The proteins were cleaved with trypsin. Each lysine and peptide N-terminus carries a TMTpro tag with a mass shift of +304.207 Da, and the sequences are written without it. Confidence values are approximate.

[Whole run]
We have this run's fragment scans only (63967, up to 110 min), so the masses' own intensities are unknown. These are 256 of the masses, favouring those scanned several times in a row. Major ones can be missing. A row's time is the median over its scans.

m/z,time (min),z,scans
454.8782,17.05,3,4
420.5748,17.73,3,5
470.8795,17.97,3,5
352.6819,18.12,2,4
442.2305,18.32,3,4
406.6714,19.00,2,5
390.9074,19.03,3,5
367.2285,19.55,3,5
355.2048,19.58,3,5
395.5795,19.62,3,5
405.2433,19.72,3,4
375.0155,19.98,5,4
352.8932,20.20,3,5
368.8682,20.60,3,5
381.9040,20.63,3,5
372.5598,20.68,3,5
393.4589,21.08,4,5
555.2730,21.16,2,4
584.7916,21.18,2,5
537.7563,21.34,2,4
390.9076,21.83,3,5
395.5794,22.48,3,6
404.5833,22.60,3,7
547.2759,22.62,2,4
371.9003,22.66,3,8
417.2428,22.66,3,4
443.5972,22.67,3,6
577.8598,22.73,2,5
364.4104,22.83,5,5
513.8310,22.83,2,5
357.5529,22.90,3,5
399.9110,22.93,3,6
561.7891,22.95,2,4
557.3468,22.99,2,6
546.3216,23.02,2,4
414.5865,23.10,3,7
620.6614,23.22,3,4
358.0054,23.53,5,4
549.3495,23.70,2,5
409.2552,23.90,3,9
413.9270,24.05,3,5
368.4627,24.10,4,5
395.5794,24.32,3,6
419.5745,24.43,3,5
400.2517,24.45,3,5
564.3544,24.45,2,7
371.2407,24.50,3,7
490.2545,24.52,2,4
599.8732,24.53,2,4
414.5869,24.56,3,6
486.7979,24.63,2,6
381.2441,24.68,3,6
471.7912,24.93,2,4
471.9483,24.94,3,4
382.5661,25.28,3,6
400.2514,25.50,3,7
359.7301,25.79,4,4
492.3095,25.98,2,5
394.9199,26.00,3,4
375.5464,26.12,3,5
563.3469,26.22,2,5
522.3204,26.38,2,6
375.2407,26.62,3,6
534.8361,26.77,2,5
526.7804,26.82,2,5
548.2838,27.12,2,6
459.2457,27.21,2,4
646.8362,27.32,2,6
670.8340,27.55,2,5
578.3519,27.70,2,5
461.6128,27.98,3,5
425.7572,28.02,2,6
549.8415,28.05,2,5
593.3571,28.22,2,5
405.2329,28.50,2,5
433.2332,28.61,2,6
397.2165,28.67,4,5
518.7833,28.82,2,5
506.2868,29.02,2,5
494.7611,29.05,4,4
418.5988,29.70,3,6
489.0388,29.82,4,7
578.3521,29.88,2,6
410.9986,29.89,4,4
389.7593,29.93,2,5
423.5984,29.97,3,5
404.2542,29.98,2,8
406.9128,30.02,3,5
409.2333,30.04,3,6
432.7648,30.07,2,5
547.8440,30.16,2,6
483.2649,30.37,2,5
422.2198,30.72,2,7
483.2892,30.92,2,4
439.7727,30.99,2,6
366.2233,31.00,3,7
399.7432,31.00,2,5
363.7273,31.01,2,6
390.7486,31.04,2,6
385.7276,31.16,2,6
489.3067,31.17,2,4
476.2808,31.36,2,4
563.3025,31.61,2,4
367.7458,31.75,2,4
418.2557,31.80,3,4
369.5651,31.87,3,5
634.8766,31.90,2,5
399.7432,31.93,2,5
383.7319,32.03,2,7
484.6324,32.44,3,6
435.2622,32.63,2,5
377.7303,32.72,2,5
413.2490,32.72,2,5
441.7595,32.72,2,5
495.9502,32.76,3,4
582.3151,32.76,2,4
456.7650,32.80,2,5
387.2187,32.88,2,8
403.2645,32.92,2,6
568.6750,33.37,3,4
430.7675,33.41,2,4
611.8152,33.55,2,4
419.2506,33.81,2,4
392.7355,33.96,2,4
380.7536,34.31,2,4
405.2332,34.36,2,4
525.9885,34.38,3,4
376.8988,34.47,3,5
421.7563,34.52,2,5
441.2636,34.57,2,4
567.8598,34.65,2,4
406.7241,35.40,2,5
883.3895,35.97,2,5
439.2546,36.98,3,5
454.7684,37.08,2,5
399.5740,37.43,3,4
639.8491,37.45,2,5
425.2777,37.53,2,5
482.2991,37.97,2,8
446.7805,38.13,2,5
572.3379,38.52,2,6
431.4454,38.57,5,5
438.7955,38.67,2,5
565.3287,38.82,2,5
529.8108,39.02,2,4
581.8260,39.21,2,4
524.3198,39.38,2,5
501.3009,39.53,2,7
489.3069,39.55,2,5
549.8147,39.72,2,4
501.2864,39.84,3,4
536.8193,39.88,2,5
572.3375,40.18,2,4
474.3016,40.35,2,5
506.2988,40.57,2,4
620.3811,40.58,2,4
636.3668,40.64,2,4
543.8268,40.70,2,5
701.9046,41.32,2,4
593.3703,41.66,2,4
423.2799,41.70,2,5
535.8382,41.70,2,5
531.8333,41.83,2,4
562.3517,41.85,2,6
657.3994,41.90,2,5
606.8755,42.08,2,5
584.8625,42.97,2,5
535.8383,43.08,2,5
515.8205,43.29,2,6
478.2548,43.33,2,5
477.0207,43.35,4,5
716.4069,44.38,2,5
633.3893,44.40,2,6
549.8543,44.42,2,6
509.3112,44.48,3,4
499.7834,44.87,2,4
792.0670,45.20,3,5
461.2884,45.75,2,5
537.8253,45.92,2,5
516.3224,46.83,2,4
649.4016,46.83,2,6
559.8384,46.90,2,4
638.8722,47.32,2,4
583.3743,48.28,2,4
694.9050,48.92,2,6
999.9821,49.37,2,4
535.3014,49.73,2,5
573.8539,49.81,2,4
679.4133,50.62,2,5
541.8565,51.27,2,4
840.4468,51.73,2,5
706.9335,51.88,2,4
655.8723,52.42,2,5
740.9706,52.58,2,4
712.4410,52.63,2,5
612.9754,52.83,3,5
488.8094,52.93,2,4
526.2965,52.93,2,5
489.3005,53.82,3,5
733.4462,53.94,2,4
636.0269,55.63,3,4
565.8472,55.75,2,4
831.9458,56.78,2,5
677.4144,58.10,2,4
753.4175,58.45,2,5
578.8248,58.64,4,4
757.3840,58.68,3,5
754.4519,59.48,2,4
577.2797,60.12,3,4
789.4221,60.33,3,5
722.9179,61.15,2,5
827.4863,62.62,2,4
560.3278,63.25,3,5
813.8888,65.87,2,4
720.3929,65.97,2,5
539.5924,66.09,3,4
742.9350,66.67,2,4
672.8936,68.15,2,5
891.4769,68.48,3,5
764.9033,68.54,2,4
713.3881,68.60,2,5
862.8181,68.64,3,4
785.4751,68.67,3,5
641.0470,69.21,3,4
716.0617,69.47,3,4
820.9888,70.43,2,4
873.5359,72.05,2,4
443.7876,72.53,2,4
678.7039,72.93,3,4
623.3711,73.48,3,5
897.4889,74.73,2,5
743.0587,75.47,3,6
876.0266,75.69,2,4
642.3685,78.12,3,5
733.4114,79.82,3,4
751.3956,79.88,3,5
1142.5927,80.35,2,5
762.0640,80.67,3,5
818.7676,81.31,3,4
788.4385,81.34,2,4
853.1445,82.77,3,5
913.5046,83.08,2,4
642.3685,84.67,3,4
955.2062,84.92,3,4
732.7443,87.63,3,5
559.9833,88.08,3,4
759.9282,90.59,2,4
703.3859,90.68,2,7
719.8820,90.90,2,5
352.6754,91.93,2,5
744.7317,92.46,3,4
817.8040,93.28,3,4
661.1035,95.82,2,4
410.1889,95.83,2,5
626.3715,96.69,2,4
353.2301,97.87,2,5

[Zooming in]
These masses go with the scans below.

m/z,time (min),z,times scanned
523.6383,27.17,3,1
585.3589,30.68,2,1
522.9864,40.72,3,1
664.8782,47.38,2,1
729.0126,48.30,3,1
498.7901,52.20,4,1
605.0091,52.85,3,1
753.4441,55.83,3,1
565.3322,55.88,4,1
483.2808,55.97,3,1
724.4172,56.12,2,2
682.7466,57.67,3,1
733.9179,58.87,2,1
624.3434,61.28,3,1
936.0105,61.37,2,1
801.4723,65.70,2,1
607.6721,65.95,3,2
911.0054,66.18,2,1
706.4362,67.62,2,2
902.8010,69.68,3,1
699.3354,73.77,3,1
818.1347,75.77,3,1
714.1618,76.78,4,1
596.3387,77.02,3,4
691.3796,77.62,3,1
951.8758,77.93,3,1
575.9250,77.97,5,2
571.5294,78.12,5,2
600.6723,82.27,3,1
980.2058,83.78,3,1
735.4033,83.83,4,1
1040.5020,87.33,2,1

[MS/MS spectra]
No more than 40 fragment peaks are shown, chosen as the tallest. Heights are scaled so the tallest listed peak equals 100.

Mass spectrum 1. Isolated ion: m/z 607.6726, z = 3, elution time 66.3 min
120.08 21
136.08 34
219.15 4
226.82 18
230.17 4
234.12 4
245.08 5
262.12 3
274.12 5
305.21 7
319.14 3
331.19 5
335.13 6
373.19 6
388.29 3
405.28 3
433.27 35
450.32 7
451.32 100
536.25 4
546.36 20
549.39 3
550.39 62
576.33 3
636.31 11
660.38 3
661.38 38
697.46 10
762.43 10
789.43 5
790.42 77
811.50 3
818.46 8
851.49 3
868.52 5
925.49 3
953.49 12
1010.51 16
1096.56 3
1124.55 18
Fragment matches: 451.32 is y1 +K | 550.39 is y2 +V | 697.46 is y3 +F | 811.50 is y4 +N | 868.52 is y5 +G | 433.27 is b1 +Q | 546.36 is b2 +I | 661.38 is b3 +D | 790.42 is b4 +E | 953.49 is b5 +Y | 1010.51 is b6 +G | 1124.55 is b7 +N | 851.49 is y5-NH3 | 405.28 is a1 | 762.43 is a4 | 925.49 is a5 | 1096.56 is a7 | 234.12 is int(NF-CO) | 245.08 is int(DE) | 262.12 is int(NF) | 319.14 is int(GNF) | 335.13 is int(YGN) | 120.08 is imm(F) | 136.08 is imm(Y) | 305.21 is whole tag
Top candidate: QIDEYGNFVK
Chance of being right: 99%
Other contenders: -

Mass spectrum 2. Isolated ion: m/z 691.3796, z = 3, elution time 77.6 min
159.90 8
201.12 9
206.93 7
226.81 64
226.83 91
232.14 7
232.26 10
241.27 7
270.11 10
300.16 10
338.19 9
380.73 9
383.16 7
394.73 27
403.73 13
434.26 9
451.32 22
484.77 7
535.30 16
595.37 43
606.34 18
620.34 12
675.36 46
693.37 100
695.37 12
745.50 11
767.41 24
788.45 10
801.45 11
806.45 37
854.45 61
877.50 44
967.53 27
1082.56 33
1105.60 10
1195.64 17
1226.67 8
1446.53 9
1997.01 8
Fragment matches: 595.37 is y5 | 767.41 is y7 +GD | 854.45 is y8 +S | 967.53 is y9 +L | 1082.56 is y10 +D | 1195.64 is y11 +L | 434.26 is b1 +E | 535.30 is b2 +T | 606.34 is b3 +A | 693.37 is b4 +S | 806.45 is b5 +I | 877.50 is b6 +A | 1105.60 is b8 +LD | 675.36 is b4-H2O | 788.45 is b5-H2O | 201.12 is int(SI) | 300.16 is int(ALD)
Top candidate: ETASIALDLSGDGLHLR
Chance of being right: 99%
Other contenders: -

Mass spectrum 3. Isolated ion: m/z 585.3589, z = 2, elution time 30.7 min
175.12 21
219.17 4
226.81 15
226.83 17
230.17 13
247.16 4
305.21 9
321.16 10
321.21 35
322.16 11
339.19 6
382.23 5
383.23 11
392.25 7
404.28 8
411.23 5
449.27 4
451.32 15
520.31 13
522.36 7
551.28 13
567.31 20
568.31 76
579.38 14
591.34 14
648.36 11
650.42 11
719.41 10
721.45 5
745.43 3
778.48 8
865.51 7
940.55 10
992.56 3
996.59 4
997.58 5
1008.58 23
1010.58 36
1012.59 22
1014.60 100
Fragment matches: 451.32 is y1 +K | 522.36 is y2 +A | 579.38 is y3 +G | 650.42 is y4 +A | 721.45 is y5 +A | 778.48 is y6 +G | 392.25 is b1 +S | 449.27 is b2 +G | 520.31 is b3 +A | 591.34 is b4 +A | 648.36 is b5 +G | 719.41 is b6 +A | 305.21 is whole tag
Top candidate: SGAAGAK
Chance of being right: 99%
Other contenders: -

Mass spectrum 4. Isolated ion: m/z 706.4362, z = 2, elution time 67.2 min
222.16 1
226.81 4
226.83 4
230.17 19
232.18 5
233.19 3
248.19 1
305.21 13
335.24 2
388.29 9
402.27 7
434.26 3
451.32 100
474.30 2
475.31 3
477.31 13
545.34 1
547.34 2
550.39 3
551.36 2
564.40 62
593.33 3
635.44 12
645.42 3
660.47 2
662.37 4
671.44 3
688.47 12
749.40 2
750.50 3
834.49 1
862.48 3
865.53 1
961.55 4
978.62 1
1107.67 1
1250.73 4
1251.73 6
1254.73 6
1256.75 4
Fragment matches: 451.32 is y1 +K | 550.39 is y2 +V | 750.50 is y4 +SL | 865.53 is y5 +D | 978.62 is y6 +L | 434.26 is b1 +E | 547.34 is b2 +L | 662.37 is b3 +D | 749.40 is b4 +S | 862.48 is b5 +L | 961.55 is b6 +V | 834.49 is a5 | 305.21 is whole tag
Top candidate: ELDSLVK
Chance of being right: 99%
Other contenders: -

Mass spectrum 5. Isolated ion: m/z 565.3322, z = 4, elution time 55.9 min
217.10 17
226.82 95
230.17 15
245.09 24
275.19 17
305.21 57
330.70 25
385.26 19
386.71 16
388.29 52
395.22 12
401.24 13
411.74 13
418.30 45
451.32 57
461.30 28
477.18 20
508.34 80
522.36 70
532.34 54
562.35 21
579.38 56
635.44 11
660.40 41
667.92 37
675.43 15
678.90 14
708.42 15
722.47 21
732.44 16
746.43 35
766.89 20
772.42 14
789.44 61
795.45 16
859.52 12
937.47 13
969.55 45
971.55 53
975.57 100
Fragment matches: 451.32 is y1 +K | 508.34 is y2 +G | 579.38 is y3 +A | 708.42 is y4 +E | 795.45 is y5 +S | 678.90 is y7++ +KE | 418.30 is b1 +L | 532.34 is b2 +N | 660.40 is b3 +Q | 789.44 is b4 +E | 667.92 is b6++ +IK | 732.44 is b7++ +E | 562.35 is y3-NH3 | 772.42 is b4-NH3 | 675.43 is int(EIK) | 305.21 is whole tag
Top candidate: LNQEIKESEAGK
Chance of being right: 99%
Other contenders: -

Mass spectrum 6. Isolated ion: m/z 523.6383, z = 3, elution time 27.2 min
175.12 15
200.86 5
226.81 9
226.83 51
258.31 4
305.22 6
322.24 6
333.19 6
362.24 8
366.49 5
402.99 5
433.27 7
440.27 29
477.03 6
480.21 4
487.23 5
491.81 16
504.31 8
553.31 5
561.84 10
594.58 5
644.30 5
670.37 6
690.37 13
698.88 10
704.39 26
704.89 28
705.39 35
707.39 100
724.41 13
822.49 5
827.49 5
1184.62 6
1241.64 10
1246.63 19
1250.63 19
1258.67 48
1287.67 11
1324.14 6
Fragment matches: 175.12 is y1 +R | 333.19 is y3 +SA | 440.27 is y5++ +KN | 362.24 is b1 +G | 433.27 is b2 +A | 504.31 is b3 +A | 690.37 is b5 +AD | 561.84 is b6++ +K | 305.22 is whole tag
Top candidate: GAAADKNSAR
Chance of being right: 99%
Other contenders: -

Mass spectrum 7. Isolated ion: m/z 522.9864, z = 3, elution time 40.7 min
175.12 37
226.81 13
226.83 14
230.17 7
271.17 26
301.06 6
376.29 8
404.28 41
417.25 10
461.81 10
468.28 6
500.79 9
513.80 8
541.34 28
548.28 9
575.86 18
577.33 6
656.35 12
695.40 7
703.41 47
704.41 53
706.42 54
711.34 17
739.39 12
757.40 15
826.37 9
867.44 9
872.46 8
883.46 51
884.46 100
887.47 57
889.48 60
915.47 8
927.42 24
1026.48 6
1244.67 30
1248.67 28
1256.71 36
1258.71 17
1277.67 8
Fragment matches: 175.12 is y1 +R | 417.25 is y3 +IE | 461.81 is b3++ +GQK | 575.86 is b5++ +VE
Top candidate: GQKVEIER
Chance of being right: 90%
Other contenders: -
Probably co-isolated: VHVTDYTNASR/3 at m/z 522.94, with 541.34 is b2 | 548.28 is y5 | 711.34 is y6 | 826.37 is y7 | 927.42 is y8 | 1026.48 is y9

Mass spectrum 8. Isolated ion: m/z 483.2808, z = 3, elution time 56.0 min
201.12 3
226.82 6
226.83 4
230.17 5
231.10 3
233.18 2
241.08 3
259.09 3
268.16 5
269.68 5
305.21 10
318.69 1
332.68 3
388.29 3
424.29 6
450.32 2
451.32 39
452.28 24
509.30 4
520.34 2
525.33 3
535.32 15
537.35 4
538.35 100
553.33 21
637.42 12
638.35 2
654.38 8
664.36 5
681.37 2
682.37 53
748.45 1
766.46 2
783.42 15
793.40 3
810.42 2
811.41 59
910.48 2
Fragment matches: 451.32 is y1 +K | 538.35 is y2 +S | 269.68 is y2++ | 637.42 is y3 +V | 766.46 is y4 +E | 452.28 is b1 +F | 553.33 is b2 +T | 682.37 is b3 +E | 811.41 is b4 +E | 910.48 is b5 +V | 520.34 is y2-H2O | 748.45 is y4-H2O | 535.32 is b2-H2O | 664.36 is b3-H2O | 793.40 is b4-H2O | 424.29 is a1 | 525.33 is a2 | 654.38 is a3 | 783.42 is a4 | 231.10 is int(TE) | 241.08 is int(EE-H2O) | 259.09 is int(EE) | 305.21 is whole tag
Top candidate: FTEEVSK
Chance of being right: 99%
Other contenders: -

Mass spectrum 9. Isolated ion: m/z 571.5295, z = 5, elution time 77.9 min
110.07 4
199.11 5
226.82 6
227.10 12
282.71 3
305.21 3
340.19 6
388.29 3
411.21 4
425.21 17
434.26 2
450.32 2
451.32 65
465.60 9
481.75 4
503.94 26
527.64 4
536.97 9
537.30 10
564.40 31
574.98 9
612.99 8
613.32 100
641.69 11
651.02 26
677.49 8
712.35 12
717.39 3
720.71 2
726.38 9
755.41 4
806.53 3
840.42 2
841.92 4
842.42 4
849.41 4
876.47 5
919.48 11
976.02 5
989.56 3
Fragment matches: 451.32 is y1 +K | 564.40 is y2 +L | 282.71 is y2++ | 677.49 is y3 +L | 806.53 is y4 +E | 434.26 is b1 +E | 712.35 is b3 +YD | 849.41 is b4 +H | 425.21 is b4++ | 481.75 is b5++ +I | 465.60 is b6+++ +K | 755.41 is b7++ +D | 503.94 is b7+++ | 536.97 is b8+++ +V | 574.98 is b9+++ +N | 919.48 is b10++ +D | 613.32 is b10+++ | 976.02 is b11++ +L | 651.02 is b11+++ | 726.38 is b13+++ +PE | 199.11 is int(PE-CO) | 227.10 is int(PE) | 340.19 is int(LPE) | 110.07 is imm(H) | 305.21 is whole tag | 537.30 is b8+++ iso1
Top candidate: EYDHIKDVNDLPELLK
Chance of being right: 99%
Other contenders: -

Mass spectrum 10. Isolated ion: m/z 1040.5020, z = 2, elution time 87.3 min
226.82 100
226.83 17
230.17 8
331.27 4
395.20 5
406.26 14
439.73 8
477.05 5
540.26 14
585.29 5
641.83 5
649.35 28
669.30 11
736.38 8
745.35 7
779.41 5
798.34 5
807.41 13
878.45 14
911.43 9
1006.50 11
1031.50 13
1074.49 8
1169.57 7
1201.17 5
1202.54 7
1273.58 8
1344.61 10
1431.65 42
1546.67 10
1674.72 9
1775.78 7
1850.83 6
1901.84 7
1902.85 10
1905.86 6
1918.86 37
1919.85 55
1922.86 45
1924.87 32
Fragment matches: 540.26 is y4 | 669.30 is y5 +E | 798.34 is y6 +E | 911.43 is y7 +L | 1074.49 is y8 +Y | 1202.54 is y9 +Q | 1273.58 is y10 +A | 1344.61 is y11 +A | 1431.65 is y12 +S | 1546.67 is y13 +D | 1674.72 is y14 +Q | 406.26 is b1 +T | 649.35 is b3 +QD | 736.38 is b4 +S | 807.41 is b5 +A | 878.45 is b6 +A | 1006.50 is b7 +Q | 1169.57 is b8 +Y | 1905.86 is b14 | 1031.50 is p-H2O++
Top candidate: TQDSAAQYLEEMFSR
Chance of being right: 99%
Other contenders: -

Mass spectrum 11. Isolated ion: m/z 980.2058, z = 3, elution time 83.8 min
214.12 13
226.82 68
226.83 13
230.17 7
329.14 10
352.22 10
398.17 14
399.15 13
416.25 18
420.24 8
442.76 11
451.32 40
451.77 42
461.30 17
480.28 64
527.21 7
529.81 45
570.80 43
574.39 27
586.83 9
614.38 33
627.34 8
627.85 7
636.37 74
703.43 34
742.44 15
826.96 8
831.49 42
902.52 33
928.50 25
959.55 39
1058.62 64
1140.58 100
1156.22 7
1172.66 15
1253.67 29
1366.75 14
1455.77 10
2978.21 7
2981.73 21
Fragment matches: 451.32 is y1 +K | 614.38 is y2 +Y | 742.44 is y3 +Q | 928.50 is y5 +GE | 1140.58 is y7 +PD | 570.80 is y7++ | 1253.67 is y8 +L | 627.34 is y8++ | 1366.75 is y9 +I | 461.30 is b2 +GV | 574.39 is b3 +L | 703.43 is b4 +E | 831.49 is b5 +Q | 902.52 is b6 +A | 959.55 is b7 +G | 1058.62 is b8 +V | 1172.66 is b9 +N | 1455.77 is b12-H2O | 214.12 is int(VN) | 329.14 is int(EQA) | 399.15 is int(PDGE)
Top candidate: GVLEQAGVNVDSVILPDGEQYK
Chance of being right: 99%
Other contenders: -

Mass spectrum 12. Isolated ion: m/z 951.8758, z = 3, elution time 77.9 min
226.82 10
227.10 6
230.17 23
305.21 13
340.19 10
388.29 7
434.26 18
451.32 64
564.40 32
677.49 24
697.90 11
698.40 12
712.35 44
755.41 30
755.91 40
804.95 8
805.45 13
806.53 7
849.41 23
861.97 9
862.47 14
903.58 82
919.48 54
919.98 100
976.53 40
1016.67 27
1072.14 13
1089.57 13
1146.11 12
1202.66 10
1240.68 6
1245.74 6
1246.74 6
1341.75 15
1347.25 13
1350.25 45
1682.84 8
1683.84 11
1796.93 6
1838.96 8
The same neutral mass as scan 9, at another charge and at about the same time. Shared peaks include that scan's b3, b4, b7++, b10++, y1, y2, y3 and y4.
Fragment matches: 451.32 is y1 +K | 564.40 is y2 +L | 677.49 is y3 +L | 806.53 is y4 +E | 903.58 is y5 +P | 1016.67 is y6 +L | 1245.74 is y8 +ND | 434.26 is b1 +E | 712.35 is b3 +YD | 849.41 is b4 +H | 697.90 is b6++ +IK | 755.41 is b7++ +D | 804.95 is b8++ +V | 861.97 is b9++ +N | 919.48 is b10++ +D | 227.10 is int(PE) | 340.19 is int(LPE) | 305.21 is whole tag | 698.40 is b6++ iso1 | 755.91 is b7++ iso1 | 805.45 is b8++ iso1 | 862.47 is b9++ iso1 | 919.98 is b10++ iso1 | 1246.74 is y8 iso1
Top candidate: EYDHIKDVNDLPELLK
Chance of being right: 99%
Other contenders: -

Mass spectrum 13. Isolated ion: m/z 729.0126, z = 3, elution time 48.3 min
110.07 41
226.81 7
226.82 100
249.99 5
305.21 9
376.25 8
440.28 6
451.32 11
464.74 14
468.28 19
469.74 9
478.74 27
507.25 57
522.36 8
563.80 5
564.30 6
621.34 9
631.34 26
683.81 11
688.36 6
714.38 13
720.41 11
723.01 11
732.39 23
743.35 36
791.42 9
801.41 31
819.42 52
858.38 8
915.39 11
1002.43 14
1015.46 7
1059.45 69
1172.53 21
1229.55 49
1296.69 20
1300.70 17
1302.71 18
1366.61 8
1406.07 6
Fragment matches: 743.35 is y6 | 858.38 is y7 +D | 915.39 is y8 +G | 1002.43 is y9 +S | 1059.45 is y10 +G | 1172.53 is y11 +I | 1229.55 is y12 +G | 1366.61 is y13 +H | 683.81 is y13++ | 468.28 is b1 +Y | 631.34 is b2 +Y | 732.39 is b3 +T | 819.42 is b4 +S | 478.74 is b5++ +H | 507.25 is b6++ +G | 563.80 is b7++ +I | 714.38 is b3-H2O | 801.41 is b4-H2O | 469.74 is b5-H2O++ | 440.28 is a1 | 791.42 is a4 | 723.01 is p-H2O+++ | 110.07 is imm(H) | 305.21 is whole tag | 564.30 is b7++ iso1
Top candidate: YYTSHGIGSGDGNYAYR
Chance of being right: 99%
Other contenders: -

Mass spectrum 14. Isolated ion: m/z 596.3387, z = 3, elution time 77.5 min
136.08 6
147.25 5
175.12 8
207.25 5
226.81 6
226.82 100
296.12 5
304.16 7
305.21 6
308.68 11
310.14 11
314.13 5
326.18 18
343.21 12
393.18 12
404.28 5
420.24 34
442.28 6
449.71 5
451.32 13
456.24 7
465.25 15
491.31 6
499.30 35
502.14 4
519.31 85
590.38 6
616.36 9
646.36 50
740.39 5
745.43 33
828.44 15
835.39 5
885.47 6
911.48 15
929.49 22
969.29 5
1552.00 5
Fragment matches: 175.12 is y1 +R | 343.21 is y3 +PA | 442.28 is y4 +V | 499.30 is y5 +G | 646.36 is y6 +F | 745.43 is y7 +V | 420.24 is b1 +D | 519.31 is b2 +V | 616.36 is b3 +P | 828.44 is b5 +PD | 929.49 is b6 +T | 326.18 is y3-NH3 | 911.48 is b6-H2O | 491.31 is a2 | 296.12 is int(PDT-H2O) | 304.16 is int(VFG) | 310.14 is int(PPD) | 314.13 is int(PDT) | 305.21 is whole tag
Top candidate: DVPPDTIVFGVPAR
Chance of being right: 99%
Other contenders: -

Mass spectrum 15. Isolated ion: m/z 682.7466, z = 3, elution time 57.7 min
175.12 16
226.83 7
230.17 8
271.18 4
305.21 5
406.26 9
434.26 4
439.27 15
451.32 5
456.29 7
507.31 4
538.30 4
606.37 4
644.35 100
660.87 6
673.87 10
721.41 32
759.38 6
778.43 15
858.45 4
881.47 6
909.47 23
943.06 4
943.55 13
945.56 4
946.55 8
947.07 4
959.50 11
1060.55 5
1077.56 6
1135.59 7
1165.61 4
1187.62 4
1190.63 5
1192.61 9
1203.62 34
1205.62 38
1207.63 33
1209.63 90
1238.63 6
Fragment matches: 451.32 is y1 +K | 434.26 is b1 +E | 721.41 is b4 +ISS | 406.26 is a1 | 606.37 is a3 | 305.21 is whole tag
Top candidate: EISSDKDVLK
Chance of being right: 40%
Other contenders: none of these, probability 60%

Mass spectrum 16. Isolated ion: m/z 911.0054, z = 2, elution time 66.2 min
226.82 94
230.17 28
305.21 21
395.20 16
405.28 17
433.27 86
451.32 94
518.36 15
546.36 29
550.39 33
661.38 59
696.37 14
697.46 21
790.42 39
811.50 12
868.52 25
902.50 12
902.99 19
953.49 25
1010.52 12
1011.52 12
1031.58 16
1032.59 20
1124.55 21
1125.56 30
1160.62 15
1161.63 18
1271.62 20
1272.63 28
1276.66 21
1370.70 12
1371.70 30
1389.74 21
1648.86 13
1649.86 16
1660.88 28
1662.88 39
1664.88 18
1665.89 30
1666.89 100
Same neutral mass as scan 1, in a different charge state and at about the same time. The peaks in common include scan 1's b5, b6, b7, y1, y2, y3, y4 and y5.
Fragment matches: 451.32 is y1 +K | 550.39 is y2 +V | 697.46 is y3 +F | 811.50 is y4 +N | 868.52 is y5 +G | 1031.58 is y6 +Y | 1160.62 is y7 +E | 433.27 is b1 +Q | 546.36 is b2 +I | 661.38 is b3 +D | 790.42 is b4 +E | 953.49 is b5 +Y | 1010.52 is b6 +G | 1124.55 is b7 +N | 1271.62 is b8 +F | 1370.70 is b9 +V | 1371.70 is y9-NH3 | 405.28 is a1 | 518.36 is a2 | 902.50 is p-NH3++ | 305.21 is whole tag | 902.99 is p-NH3++ iso1 | 1011.52 is b6 iso1 | 1032.59 is y6 iso1 | 1125.56 is b7 iso1 | 1161.63 is y7 iso1 | 1272.63 is b8 iso1
Top candidate: QIDEYGNFVK
Chance of being right: 99%
Other contenders: -

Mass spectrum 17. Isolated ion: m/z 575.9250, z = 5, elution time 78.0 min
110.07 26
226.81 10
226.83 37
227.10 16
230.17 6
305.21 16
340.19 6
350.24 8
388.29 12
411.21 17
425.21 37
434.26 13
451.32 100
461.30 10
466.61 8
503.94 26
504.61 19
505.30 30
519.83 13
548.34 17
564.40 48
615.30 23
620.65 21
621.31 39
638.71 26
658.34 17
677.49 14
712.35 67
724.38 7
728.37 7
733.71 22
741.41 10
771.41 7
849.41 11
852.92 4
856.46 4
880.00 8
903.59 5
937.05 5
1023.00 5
Relative to scan 9, the neutral mass is about 21.98 Da heavier. Recurring here: that scan's b1, b3, b4, b4++, y1, y2 and y3. Shifted by that mass, divided by the ion's charge: that scan's b10+++ to 620.65, b11+++ to 658.34, b13+++ to 733.71.
Fragment matches: 451.32 is y1 +K | 564.40 is y2 +L | 677.49 is y3 +L | 903.59 is y5 +PE | 741.41 is y10++ | 638.71 is y11+++ +K | 434.26 is b1 +E | 712.35 is b3 +YD | 849.41 is b4 +H | 425.21 is b4++ | 620.65 is b10+++ | 658.34 is b11+++ +L | 733.71 is b13+++ +PE | 771.41 is b14+++ +L | 227.10 is int(PE) | 340.19 is int(LPE) | 110.07 is imm(H) | 305.21 is whole tag
Top candidate: EYDHIKDVNDLPELLK plus a sodium ion in place of a proton (+21.982 Da), site not determined
Chance of being right: 90%
Other contenders: -

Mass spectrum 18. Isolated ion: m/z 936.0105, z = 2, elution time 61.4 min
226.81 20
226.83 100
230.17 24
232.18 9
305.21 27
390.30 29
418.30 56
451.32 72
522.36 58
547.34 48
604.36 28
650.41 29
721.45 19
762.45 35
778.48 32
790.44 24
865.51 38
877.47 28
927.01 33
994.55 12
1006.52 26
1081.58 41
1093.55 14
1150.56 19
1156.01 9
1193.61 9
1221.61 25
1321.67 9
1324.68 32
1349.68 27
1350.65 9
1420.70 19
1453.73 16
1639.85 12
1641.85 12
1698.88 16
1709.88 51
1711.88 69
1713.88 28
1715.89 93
Fragment matches: 451.32 is y1 +K | 522.36 is y2 +A | 650.41 is y3 +Q | 721.45 is y4 +A | 778.48 is y5 +G | 865.51 is y6 +S | 994.55 is y7 +E | 1081.58 is y8 +S | 1324.68 is y10 +GW | 1453.73 is y11 +E | 418.30 is b1 +L | 547.34 is b2 +E | 604.36 is b3 +G | 790.44 is b4 +W | 877.47 is b5 +S | 1006.52 is b6 +E | 1093.55 is b7 +S | 1150.56 is b8 +G | 1221.61 is b9 +A | 1349.68 is b10 +Q | 1420.70 is b11 +A | 390.30 is a1 | 762.45 is a4 | 1193.61 is a9 | 1321.67 is a10 | 927.01 is p-H2O++ | 305.21 is whole tag
Top candidate: LEGWSESGAQAK
Chance of being right: 99%
Other contenders: -

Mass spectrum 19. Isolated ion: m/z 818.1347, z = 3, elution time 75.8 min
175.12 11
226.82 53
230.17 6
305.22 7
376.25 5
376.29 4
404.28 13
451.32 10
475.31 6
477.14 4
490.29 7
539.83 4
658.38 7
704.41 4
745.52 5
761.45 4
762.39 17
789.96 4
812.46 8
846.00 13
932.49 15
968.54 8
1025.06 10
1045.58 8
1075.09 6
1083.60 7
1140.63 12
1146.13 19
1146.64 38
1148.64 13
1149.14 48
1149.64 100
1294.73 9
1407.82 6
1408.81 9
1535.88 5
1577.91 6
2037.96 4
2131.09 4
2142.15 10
Fragment matches: 175.12 is y1 +R | 475.31 is y6++ | 539.83 is y7++ +E | 1294.73 is y9 +SE | 1407.82 is y10 +L | 704.41 is y10++ | 1577.91 is y12 +GL | 846.00 is y13++ +L | 1025.06 is y16++ +NED | 404.28 is b1 +V | 762.39 is b4 +NED | 932.49 is b6 +LG | 1045.58 is b7 +L | 968.54 is b12++ | 376.29 is a1 | 812.46 is p-NH3+++ | 305.22 is whole tag
Top candidate: VNEDLGLLSEEKASAIR
Chance of being right: 99%
Other contenders: -

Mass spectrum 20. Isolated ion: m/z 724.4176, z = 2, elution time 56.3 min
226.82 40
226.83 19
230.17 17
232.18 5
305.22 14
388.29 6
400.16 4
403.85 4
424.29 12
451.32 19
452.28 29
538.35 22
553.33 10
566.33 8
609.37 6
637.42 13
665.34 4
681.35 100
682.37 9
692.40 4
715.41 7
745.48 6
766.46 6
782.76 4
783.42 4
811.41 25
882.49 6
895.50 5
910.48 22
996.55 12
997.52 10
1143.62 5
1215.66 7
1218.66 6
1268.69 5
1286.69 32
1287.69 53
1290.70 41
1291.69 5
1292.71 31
Same neutral mass as scan 8, in a different charge state and at about the same time. Recurring here: that scan's b2, b3, b4, b5, y1, y2, y3 and y4.
Fragment matches: 451.32 is y1 +K | 538.35 is y2 +S | 637.42 is y3 +V | 766.46 is y4 +E | 895.50 is y5 +E | 996.55 is y6 +T | 452.28 is b1 +F | 553.33 is b2 +T | 682.37 is b3 +E | 811.41 is b4 +E | 910.48 is b5 +V | 997.52 is b6 +S | 424.29 is a1 | 783.42 is a4 | 882.49 is a5 | 715.41 is p-H2O++ | 305.22 is whole tag
Top candidate: FTEEVSK
Chance of being right: 99%
Other contenders: -

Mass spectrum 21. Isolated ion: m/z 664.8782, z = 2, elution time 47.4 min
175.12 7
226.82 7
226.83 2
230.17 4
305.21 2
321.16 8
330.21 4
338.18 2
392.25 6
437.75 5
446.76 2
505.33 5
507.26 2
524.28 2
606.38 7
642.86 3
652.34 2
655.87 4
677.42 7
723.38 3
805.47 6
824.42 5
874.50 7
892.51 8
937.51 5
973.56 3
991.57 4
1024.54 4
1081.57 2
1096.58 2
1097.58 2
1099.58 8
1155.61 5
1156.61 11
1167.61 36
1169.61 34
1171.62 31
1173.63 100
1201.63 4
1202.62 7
Fragment matches: 175.12 is y1 +R | 338.18 is y2 +Y | 524.28 is y4 +SV | 652.34 is y5 +Q | 723.38 is y6 +A | 824.42 is y7 +T | 937.51 is y8 +I | 392.25 is b1 +S | 505.33 is b2 +I | 606.38 is b3 +T | 677.42 is b4 +A | 805.47 is b5 +Q | 892.51 is b6 +S | 991.57 is b7 +V | 321.16 is y2-NH3 | 507.26 is y4-NH3 | 874.50 is b6-H2O | 973.56 is b7-H2O | 655.87 is p-H2O++ | 305.21 is whole tag
Top candidate: SITAQSVYR
Chance of being right: 99%
Other contenders: -

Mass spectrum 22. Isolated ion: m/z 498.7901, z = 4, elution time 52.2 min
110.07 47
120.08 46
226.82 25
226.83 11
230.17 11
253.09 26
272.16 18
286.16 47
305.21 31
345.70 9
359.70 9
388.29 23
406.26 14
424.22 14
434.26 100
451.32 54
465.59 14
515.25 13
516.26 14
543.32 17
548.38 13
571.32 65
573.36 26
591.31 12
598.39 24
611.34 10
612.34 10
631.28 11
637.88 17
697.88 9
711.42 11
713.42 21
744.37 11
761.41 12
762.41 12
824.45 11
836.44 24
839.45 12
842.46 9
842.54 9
Fragment matches: 451.32 is y1 +K | 598.39 is y2 +F | 713.42 is y3 +D | 573.36 is y4++ +K | 637.88 is y5++ +E | 711.42 is y6++ +F | 434.26 is b1 +E | 571.32 is b2 +H | 286.16 is b2++ | 359.70 is b3++ +F | 424.22 is b4++ +E | 697.88 is b6++ +KD | 465.59 is b6+++ | 762.41 is b7-H2O++ | 406.26 is a1 | 543.32 is a2 | 824.45 is int(FEKD) | 110.07 is imm(H) | 120.08 is imm(F) | 305.21 is whole tag
Top candidate: EHFEKDFK
Chance of being right: 99%
Other contenders: -

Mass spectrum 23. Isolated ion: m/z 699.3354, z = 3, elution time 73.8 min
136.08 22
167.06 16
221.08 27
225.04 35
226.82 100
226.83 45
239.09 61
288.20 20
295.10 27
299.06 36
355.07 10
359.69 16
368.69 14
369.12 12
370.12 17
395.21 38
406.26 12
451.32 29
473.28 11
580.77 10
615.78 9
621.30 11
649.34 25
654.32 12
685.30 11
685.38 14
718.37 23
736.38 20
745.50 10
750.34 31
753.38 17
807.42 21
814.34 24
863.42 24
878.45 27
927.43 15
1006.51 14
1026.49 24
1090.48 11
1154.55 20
Relative to scan 10, this peptide measures about 15.99 Da heavier. Recurring here: that scan's b1, b3, b4, b5, b6 and b7. Moved by the same mass: scan 10's y5 to 685.30, y6 to 814.34, y7 to 927.43, y8 to 1090.48.
Fragment matches: 685.30 is y5 | 814.34 is y6 +E | 927.43 is y7 +L | 1090.48 is y8 +Y | 406.26 is b1 +T | 649.34 is b3 +QD | 736.38 is b4 +S | 807.42 is b5 +A | 878.45 is b6 +A | 1006.51 is b7 +Q | 621.30 is y5-CH4SO | 750.34 is y6-CH4SO | 863.42 is y7-CH4SO | 1026.49 is y8-CH4SO | 1154.55 is y9-CH4SO | 718.37 is b4-H2O | 136.08 is imm(Y)
Top candidate: TQDSAAQYLEEM[+15.9949]FSR
Chance of being right: 99%
Other contenders: -

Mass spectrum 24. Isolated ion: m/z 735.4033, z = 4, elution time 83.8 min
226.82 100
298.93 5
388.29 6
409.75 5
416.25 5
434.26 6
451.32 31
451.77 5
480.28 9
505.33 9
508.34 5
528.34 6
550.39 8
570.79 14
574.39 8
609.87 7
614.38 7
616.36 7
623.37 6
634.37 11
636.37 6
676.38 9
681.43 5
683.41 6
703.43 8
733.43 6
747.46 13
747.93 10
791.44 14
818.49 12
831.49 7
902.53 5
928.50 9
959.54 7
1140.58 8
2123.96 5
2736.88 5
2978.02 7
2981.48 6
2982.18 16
Same neutral mass as scan 11, at another charge and at about the same time. Shared peaks include that scan's b5, b6, b7, y1, y2, y5, y7 and y7++.
Fragment matches: 451.32 is y1 +K | 614.38 is y2 +Y | 928.50 is y5 +GEQ | 1140.58 is y7 +PD | 570.79 is y7++ | 733.43 is y10++ +VIL | 574.39 is b3 +GVL | 703.43 is b4 +E | 831.49 is b5 +Q | 902.53 is b6 +A | 959.54 is b7 +G
Top candidate: GVLEQAGVNVDSVILPDGEQYK
Chance of being right: 90%
Other contenders: -

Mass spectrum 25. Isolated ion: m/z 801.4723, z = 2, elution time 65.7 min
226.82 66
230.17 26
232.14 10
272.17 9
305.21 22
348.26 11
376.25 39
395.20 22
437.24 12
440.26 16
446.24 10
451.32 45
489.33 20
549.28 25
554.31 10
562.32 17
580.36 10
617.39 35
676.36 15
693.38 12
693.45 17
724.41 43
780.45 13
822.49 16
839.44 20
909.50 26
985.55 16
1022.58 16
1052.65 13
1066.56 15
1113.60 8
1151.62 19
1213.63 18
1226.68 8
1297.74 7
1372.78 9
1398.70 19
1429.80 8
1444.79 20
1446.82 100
Fragment matches: 451.32 is y1 +K | 580.36 is y2 +E | 693.45 is y3 +L | 822.49 is y4 +E | 985.55 is y5 +Y | 1113.60 is y6 +Q | 1226.68 is y7 +L | 376.25 is b1 +A | 489.33 is b2 +L | 617.39 is b3 +Q | 780.45 is b4 +Y | 909.50 is b5 +E | 1022.58 is b6 +L | 1151.62 is b7 +E | 348.26 is a1 | 305.21 is whole tag
Top candidate: ALQYELEK
Chance of being right: 99%
Other contenders: -

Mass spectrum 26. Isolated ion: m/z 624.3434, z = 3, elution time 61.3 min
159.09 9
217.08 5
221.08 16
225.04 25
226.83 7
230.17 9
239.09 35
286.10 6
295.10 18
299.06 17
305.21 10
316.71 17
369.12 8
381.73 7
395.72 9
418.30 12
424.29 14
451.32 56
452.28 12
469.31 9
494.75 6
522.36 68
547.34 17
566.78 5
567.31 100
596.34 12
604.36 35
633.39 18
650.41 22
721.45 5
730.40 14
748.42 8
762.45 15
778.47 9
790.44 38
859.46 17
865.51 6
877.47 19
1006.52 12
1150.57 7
Same neutral mass as scan 18, at another charge and at about the same time. Shared peaks include that scan's b6, b8, y1, y2, y3, y4, y5 and y6.
Fragment matches: 451.32 is y1 +K | 522.36 is y2 +A | 650.41 is y3 +Q | 721.45 is y4 +A | 778.47 is y5 +G | 865.51 is y6 +S | 418.30 is b1 +L | 547.34 is b2 +E | 604.36 is b3 +G | 790.44 is b4 +W | 877.47 is b5 +S | 1006.52 is b6 +E | 1150.57 is b8 +SG | 633.39 is y3-NH3 | 859.46 is b5-H2O | 762.45 is a4 | 217.08 is int(SE) | 159.09 is imm(W) | 305.21 is whole tag
Top candidate: LEGWSESGAQAK
Chance of being right: 99%
Other contenders: -

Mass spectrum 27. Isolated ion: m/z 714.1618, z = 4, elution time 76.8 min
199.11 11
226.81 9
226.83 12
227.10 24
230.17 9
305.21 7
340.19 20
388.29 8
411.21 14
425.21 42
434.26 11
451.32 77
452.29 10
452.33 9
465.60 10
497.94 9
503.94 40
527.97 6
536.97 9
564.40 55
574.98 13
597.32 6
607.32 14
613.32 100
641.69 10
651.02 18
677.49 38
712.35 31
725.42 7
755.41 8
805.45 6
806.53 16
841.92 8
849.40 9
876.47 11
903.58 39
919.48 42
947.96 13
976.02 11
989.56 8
Same neutral mass as scan 9, at another charge. The peaks in common include that scan's b10++, b10+++, b11++, b11+++, y1, y2, y3 and y4.
Fragment matches: 451.32 is y1 +K | 564.40 is y2 +L | 677.49 is y3 +L | 806.53 is y4 +E | 903.58 is y5 +P | 434.26 is b1 +E | 597.32 is b2 +Y | 712.35 is b3 +D | 849.40 is b4 +H | 425.21 is b4++ | 465.60 is b6+++ +IK | 755.41 is b7++ +D | 503.94 is b7+++ | 536.97 is b8+++ +V | 574.98 is b9+++ +N | 919.48 is b10++ +D | 613.32 is b10+++ | 976.02 is b11++ +L | 651.02 is b11+++ | 199.11 is int(PE-CO) | 227.10 is int(PE) | 340.19 is int(LPE) | 305.21 is whole tag
Top candidate: EYDHIKDVNDLPELLK
Chance of being right: 99%
Other contenders: -

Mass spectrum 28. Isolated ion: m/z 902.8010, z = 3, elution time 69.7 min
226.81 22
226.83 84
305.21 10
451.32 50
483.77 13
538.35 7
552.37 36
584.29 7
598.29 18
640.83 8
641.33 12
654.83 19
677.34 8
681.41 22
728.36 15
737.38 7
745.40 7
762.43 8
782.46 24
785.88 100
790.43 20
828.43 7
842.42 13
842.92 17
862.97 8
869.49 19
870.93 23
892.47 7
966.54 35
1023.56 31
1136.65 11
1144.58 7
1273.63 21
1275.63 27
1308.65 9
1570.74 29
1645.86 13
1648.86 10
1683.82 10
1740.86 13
Fragment matches: 451.32 is y1 +K | 552.37 is y2 +T | 681.41 is y3 +E | 782.46 is y4 +T | 869.49 is y5 +S | 966.54 is y6 +P | 483.77 is y6++ | 1023.56 is y7 +G | 1136.65 is y8 +L | 598.29 is b8++ | 1308.65 is b9 +L | 654.83 is b9++ | 728.36 is b10++ +F | 1570.74 is b11 +D | 785.88 is b11++ | 1683.82 is b12 +L | 842.42 is b12++ | 1740.86 is b13 +G | 870.93 is b13++ | 305.21 is whole tag | 842.92 is b12++ iso1
Top candidate: DREMGQSSLFDLGPSTETK
Chance of being right: 99%
Other contenders: -

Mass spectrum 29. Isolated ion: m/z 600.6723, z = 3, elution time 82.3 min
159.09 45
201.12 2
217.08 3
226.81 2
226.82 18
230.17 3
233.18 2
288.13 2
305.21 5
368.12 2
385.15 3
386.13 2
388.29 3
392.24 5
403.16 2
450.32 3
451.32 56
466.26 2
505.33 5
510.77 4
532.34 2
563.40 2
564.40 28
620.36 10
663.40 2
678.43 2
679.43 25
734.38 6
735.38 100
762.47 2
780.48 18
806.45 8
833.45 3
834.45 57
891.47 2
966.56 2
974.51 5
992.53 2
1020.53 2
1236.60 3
Fragment matches: 451.32 is y1 +K | 564.40 is y2 +I | 679.43 is y3 +D | 780.48 is y4 +T | 966.56 is y5 +W | 392.24 is b1 +S | 505.33 is b2 +L | 620.36 is b3 +D | 735.38 is b4 +D | 834.45 is b5 +V | 1020.53 is b6 +W | 1236.60 is b8 +TD | 762.47 is y4-H2O | 806.45 is a5 | 217.08 is int(TD) | 288.13 is int(WT) | 385.15 is int(WTD-H2O) | 403.16 is int(WTD) | 159.09 is imm(W) | 305.21 is whole tag
Top candidate: SLDDVWTDIK
Chance of being right: 99%
Other contenders: -

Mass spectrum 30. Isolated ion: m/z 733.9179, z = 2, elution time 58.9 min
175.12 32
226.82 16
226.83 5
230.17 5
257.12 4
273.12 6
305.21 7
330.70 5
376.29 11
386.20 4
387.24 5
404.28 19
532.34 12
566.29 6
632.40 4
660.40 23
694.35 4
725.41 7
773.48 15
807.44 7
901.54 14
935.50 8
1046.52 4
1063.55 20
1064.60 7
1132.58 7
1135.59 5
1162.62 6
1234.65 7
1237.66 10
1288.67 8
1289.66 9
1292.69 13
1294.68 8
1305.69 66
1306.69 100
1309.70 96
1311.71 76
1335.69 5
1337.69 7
Fragment matches: 175.12 is y1 +R | 566.29 is y4 +YLD | 694.35 is y5 +Q | 807.44 is y6 +I | 935.50 is y7 +Q | 1063.55 is y8 +Q | 404.28 is b1 +V | 532.34 is b2 +Q | 660.40 is b3 +Q | 773.48 is b4 +I | 901.54 is b5 +Q | 1064.60 is b6 +Y | 273.12 is y2-NH3 | 386.20 is y3-NH3 | 1046.52 is y8-NH3 | 376.29 is a1 | 632.40 is a3 | 725.41 is p-NH3++ | 305.21 is whole tag
Top candidate: VQQIQYLDR
Chance of being right: 99%
Other contenders: -

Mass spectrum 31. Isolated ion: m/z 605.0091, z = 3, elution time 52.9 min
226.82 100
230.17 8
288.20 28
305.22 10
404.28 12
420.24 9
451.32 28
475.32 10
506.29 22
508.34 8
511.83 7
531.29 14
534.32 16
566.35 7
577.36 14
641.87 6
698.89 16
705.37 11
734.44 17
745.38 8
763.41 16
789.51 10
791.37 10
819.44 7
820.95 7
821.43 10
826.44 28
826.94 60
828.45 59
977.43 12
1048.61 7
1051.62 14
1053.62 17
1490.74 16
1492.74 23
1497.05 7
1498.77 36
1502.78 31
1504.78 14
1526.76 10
Fragment matches: 288.20 is y2 +LR | 531.29 is y4 +NE | 791.37 is y6 +ME | 977.43 is y8 +GE | 705.37 is y9++ +K | 404.28 is b1 +V | 511.83 is b4++ +KGE | 641.87 is b6++ +ME | 698.89 is b7++ +N | 763.41 is b8++ +E | 305.22 is whole tag
Top candidate: VKGEMENELR
Chance of being right: 99%
Other contenders: -

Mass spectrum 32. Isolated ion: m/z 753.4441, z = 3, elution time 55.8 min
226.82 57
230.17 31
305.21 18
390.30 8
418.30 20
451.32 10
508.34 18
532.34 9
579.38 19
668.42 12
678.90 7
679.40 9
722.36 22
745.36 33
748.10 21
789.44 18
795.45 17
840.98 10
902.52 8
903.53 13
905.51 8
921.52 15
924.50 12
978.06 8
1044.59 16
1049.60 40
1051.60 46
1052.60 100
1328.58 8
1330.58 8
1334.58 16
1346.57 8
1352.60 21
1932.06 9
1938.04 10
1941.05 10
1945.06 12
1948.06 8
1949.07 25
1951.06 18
Same neutral mass as scan 5, in a different charge state and at about the same time. Shared peaks include that scan's b1, b2, b4, y1, y2, y3, y5 and y7++.
Fragment matches: 451.32 is y1 +K | 508.34 is y2 +G | 579.38 is y3 +A | 795.45 is y5 +SE | 924.50 is y6 +E | 678.90 is y7++ +K | 418.30 is b1 +L | 532.34 is b2 +N | 789.44 is b4 +QE | 902.52 is b5 +I | 390.30 is a1 | 305.21 is whole tag | 679.40 is y7++ iso1
Top candidate: LNQEIKESEAGK
Chance of being right: 99%
Other contenders: -

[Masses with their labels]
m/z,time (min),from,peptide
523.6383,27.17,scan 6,GAAADKNSAR
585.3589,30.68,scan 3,SGAAGAK
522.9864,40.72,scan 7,GQKVEIER
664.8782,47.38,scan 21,SITAQSVYR
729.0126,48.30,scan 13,YYTSHGIGSGDGNYAYR
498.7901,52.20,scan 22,EHFEKDFK
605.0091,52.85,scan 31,VKGEMENELR
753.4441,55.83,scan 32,LNQEIKESEAGK
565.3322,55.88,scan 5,LNQEIKESEAGK
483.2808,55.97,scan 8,FTEEVSK
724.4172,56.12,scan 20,FTEEVSK
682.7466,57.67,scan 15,EISSDKDVLK (only a guess)
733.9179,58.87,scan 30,VQQIQYLDR
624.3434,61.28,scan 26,LEGWSESGAQAK
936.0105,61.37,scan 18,LEGWSESGAQAK
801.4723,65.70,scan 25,ALQYELEK
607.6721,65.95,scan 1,QIDEYGNFVK
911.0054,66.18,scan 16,QIDEYGNFVK
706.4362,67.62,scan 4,ELDSLVK
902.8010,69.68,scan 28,DREMGQSSLFDLGPSTETK
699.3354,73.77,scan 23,TQDSAAQYLEEM[+15.9949]FSR
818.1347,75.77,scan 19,VNEDLGLLSEEKASAIR
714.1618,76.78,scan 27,EYDHIKDVNDLPELLK
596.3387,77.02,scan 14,DVPPDTIVFGVPAR
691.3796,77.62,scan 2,ETASIALDLSGDGLHLR
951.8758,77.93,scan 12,EYDHIKDVNDLPELLK
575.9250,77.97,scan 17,"EYDHIKDVNDLPELLK plus a sodium ion in place of a proton (+21.982 Da), site not determined"
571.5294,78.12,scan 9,EYDHIKDVNDLPELLK
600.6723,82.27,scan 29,SLDDVWTDIK
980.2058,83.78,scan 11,GVLEQAGVNVDSVILPDGEQYK
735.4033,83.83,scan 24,GVLEQAGVNVDSVILPDGEQYK
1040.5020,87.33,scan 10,TQDSAAQYLEEMFSR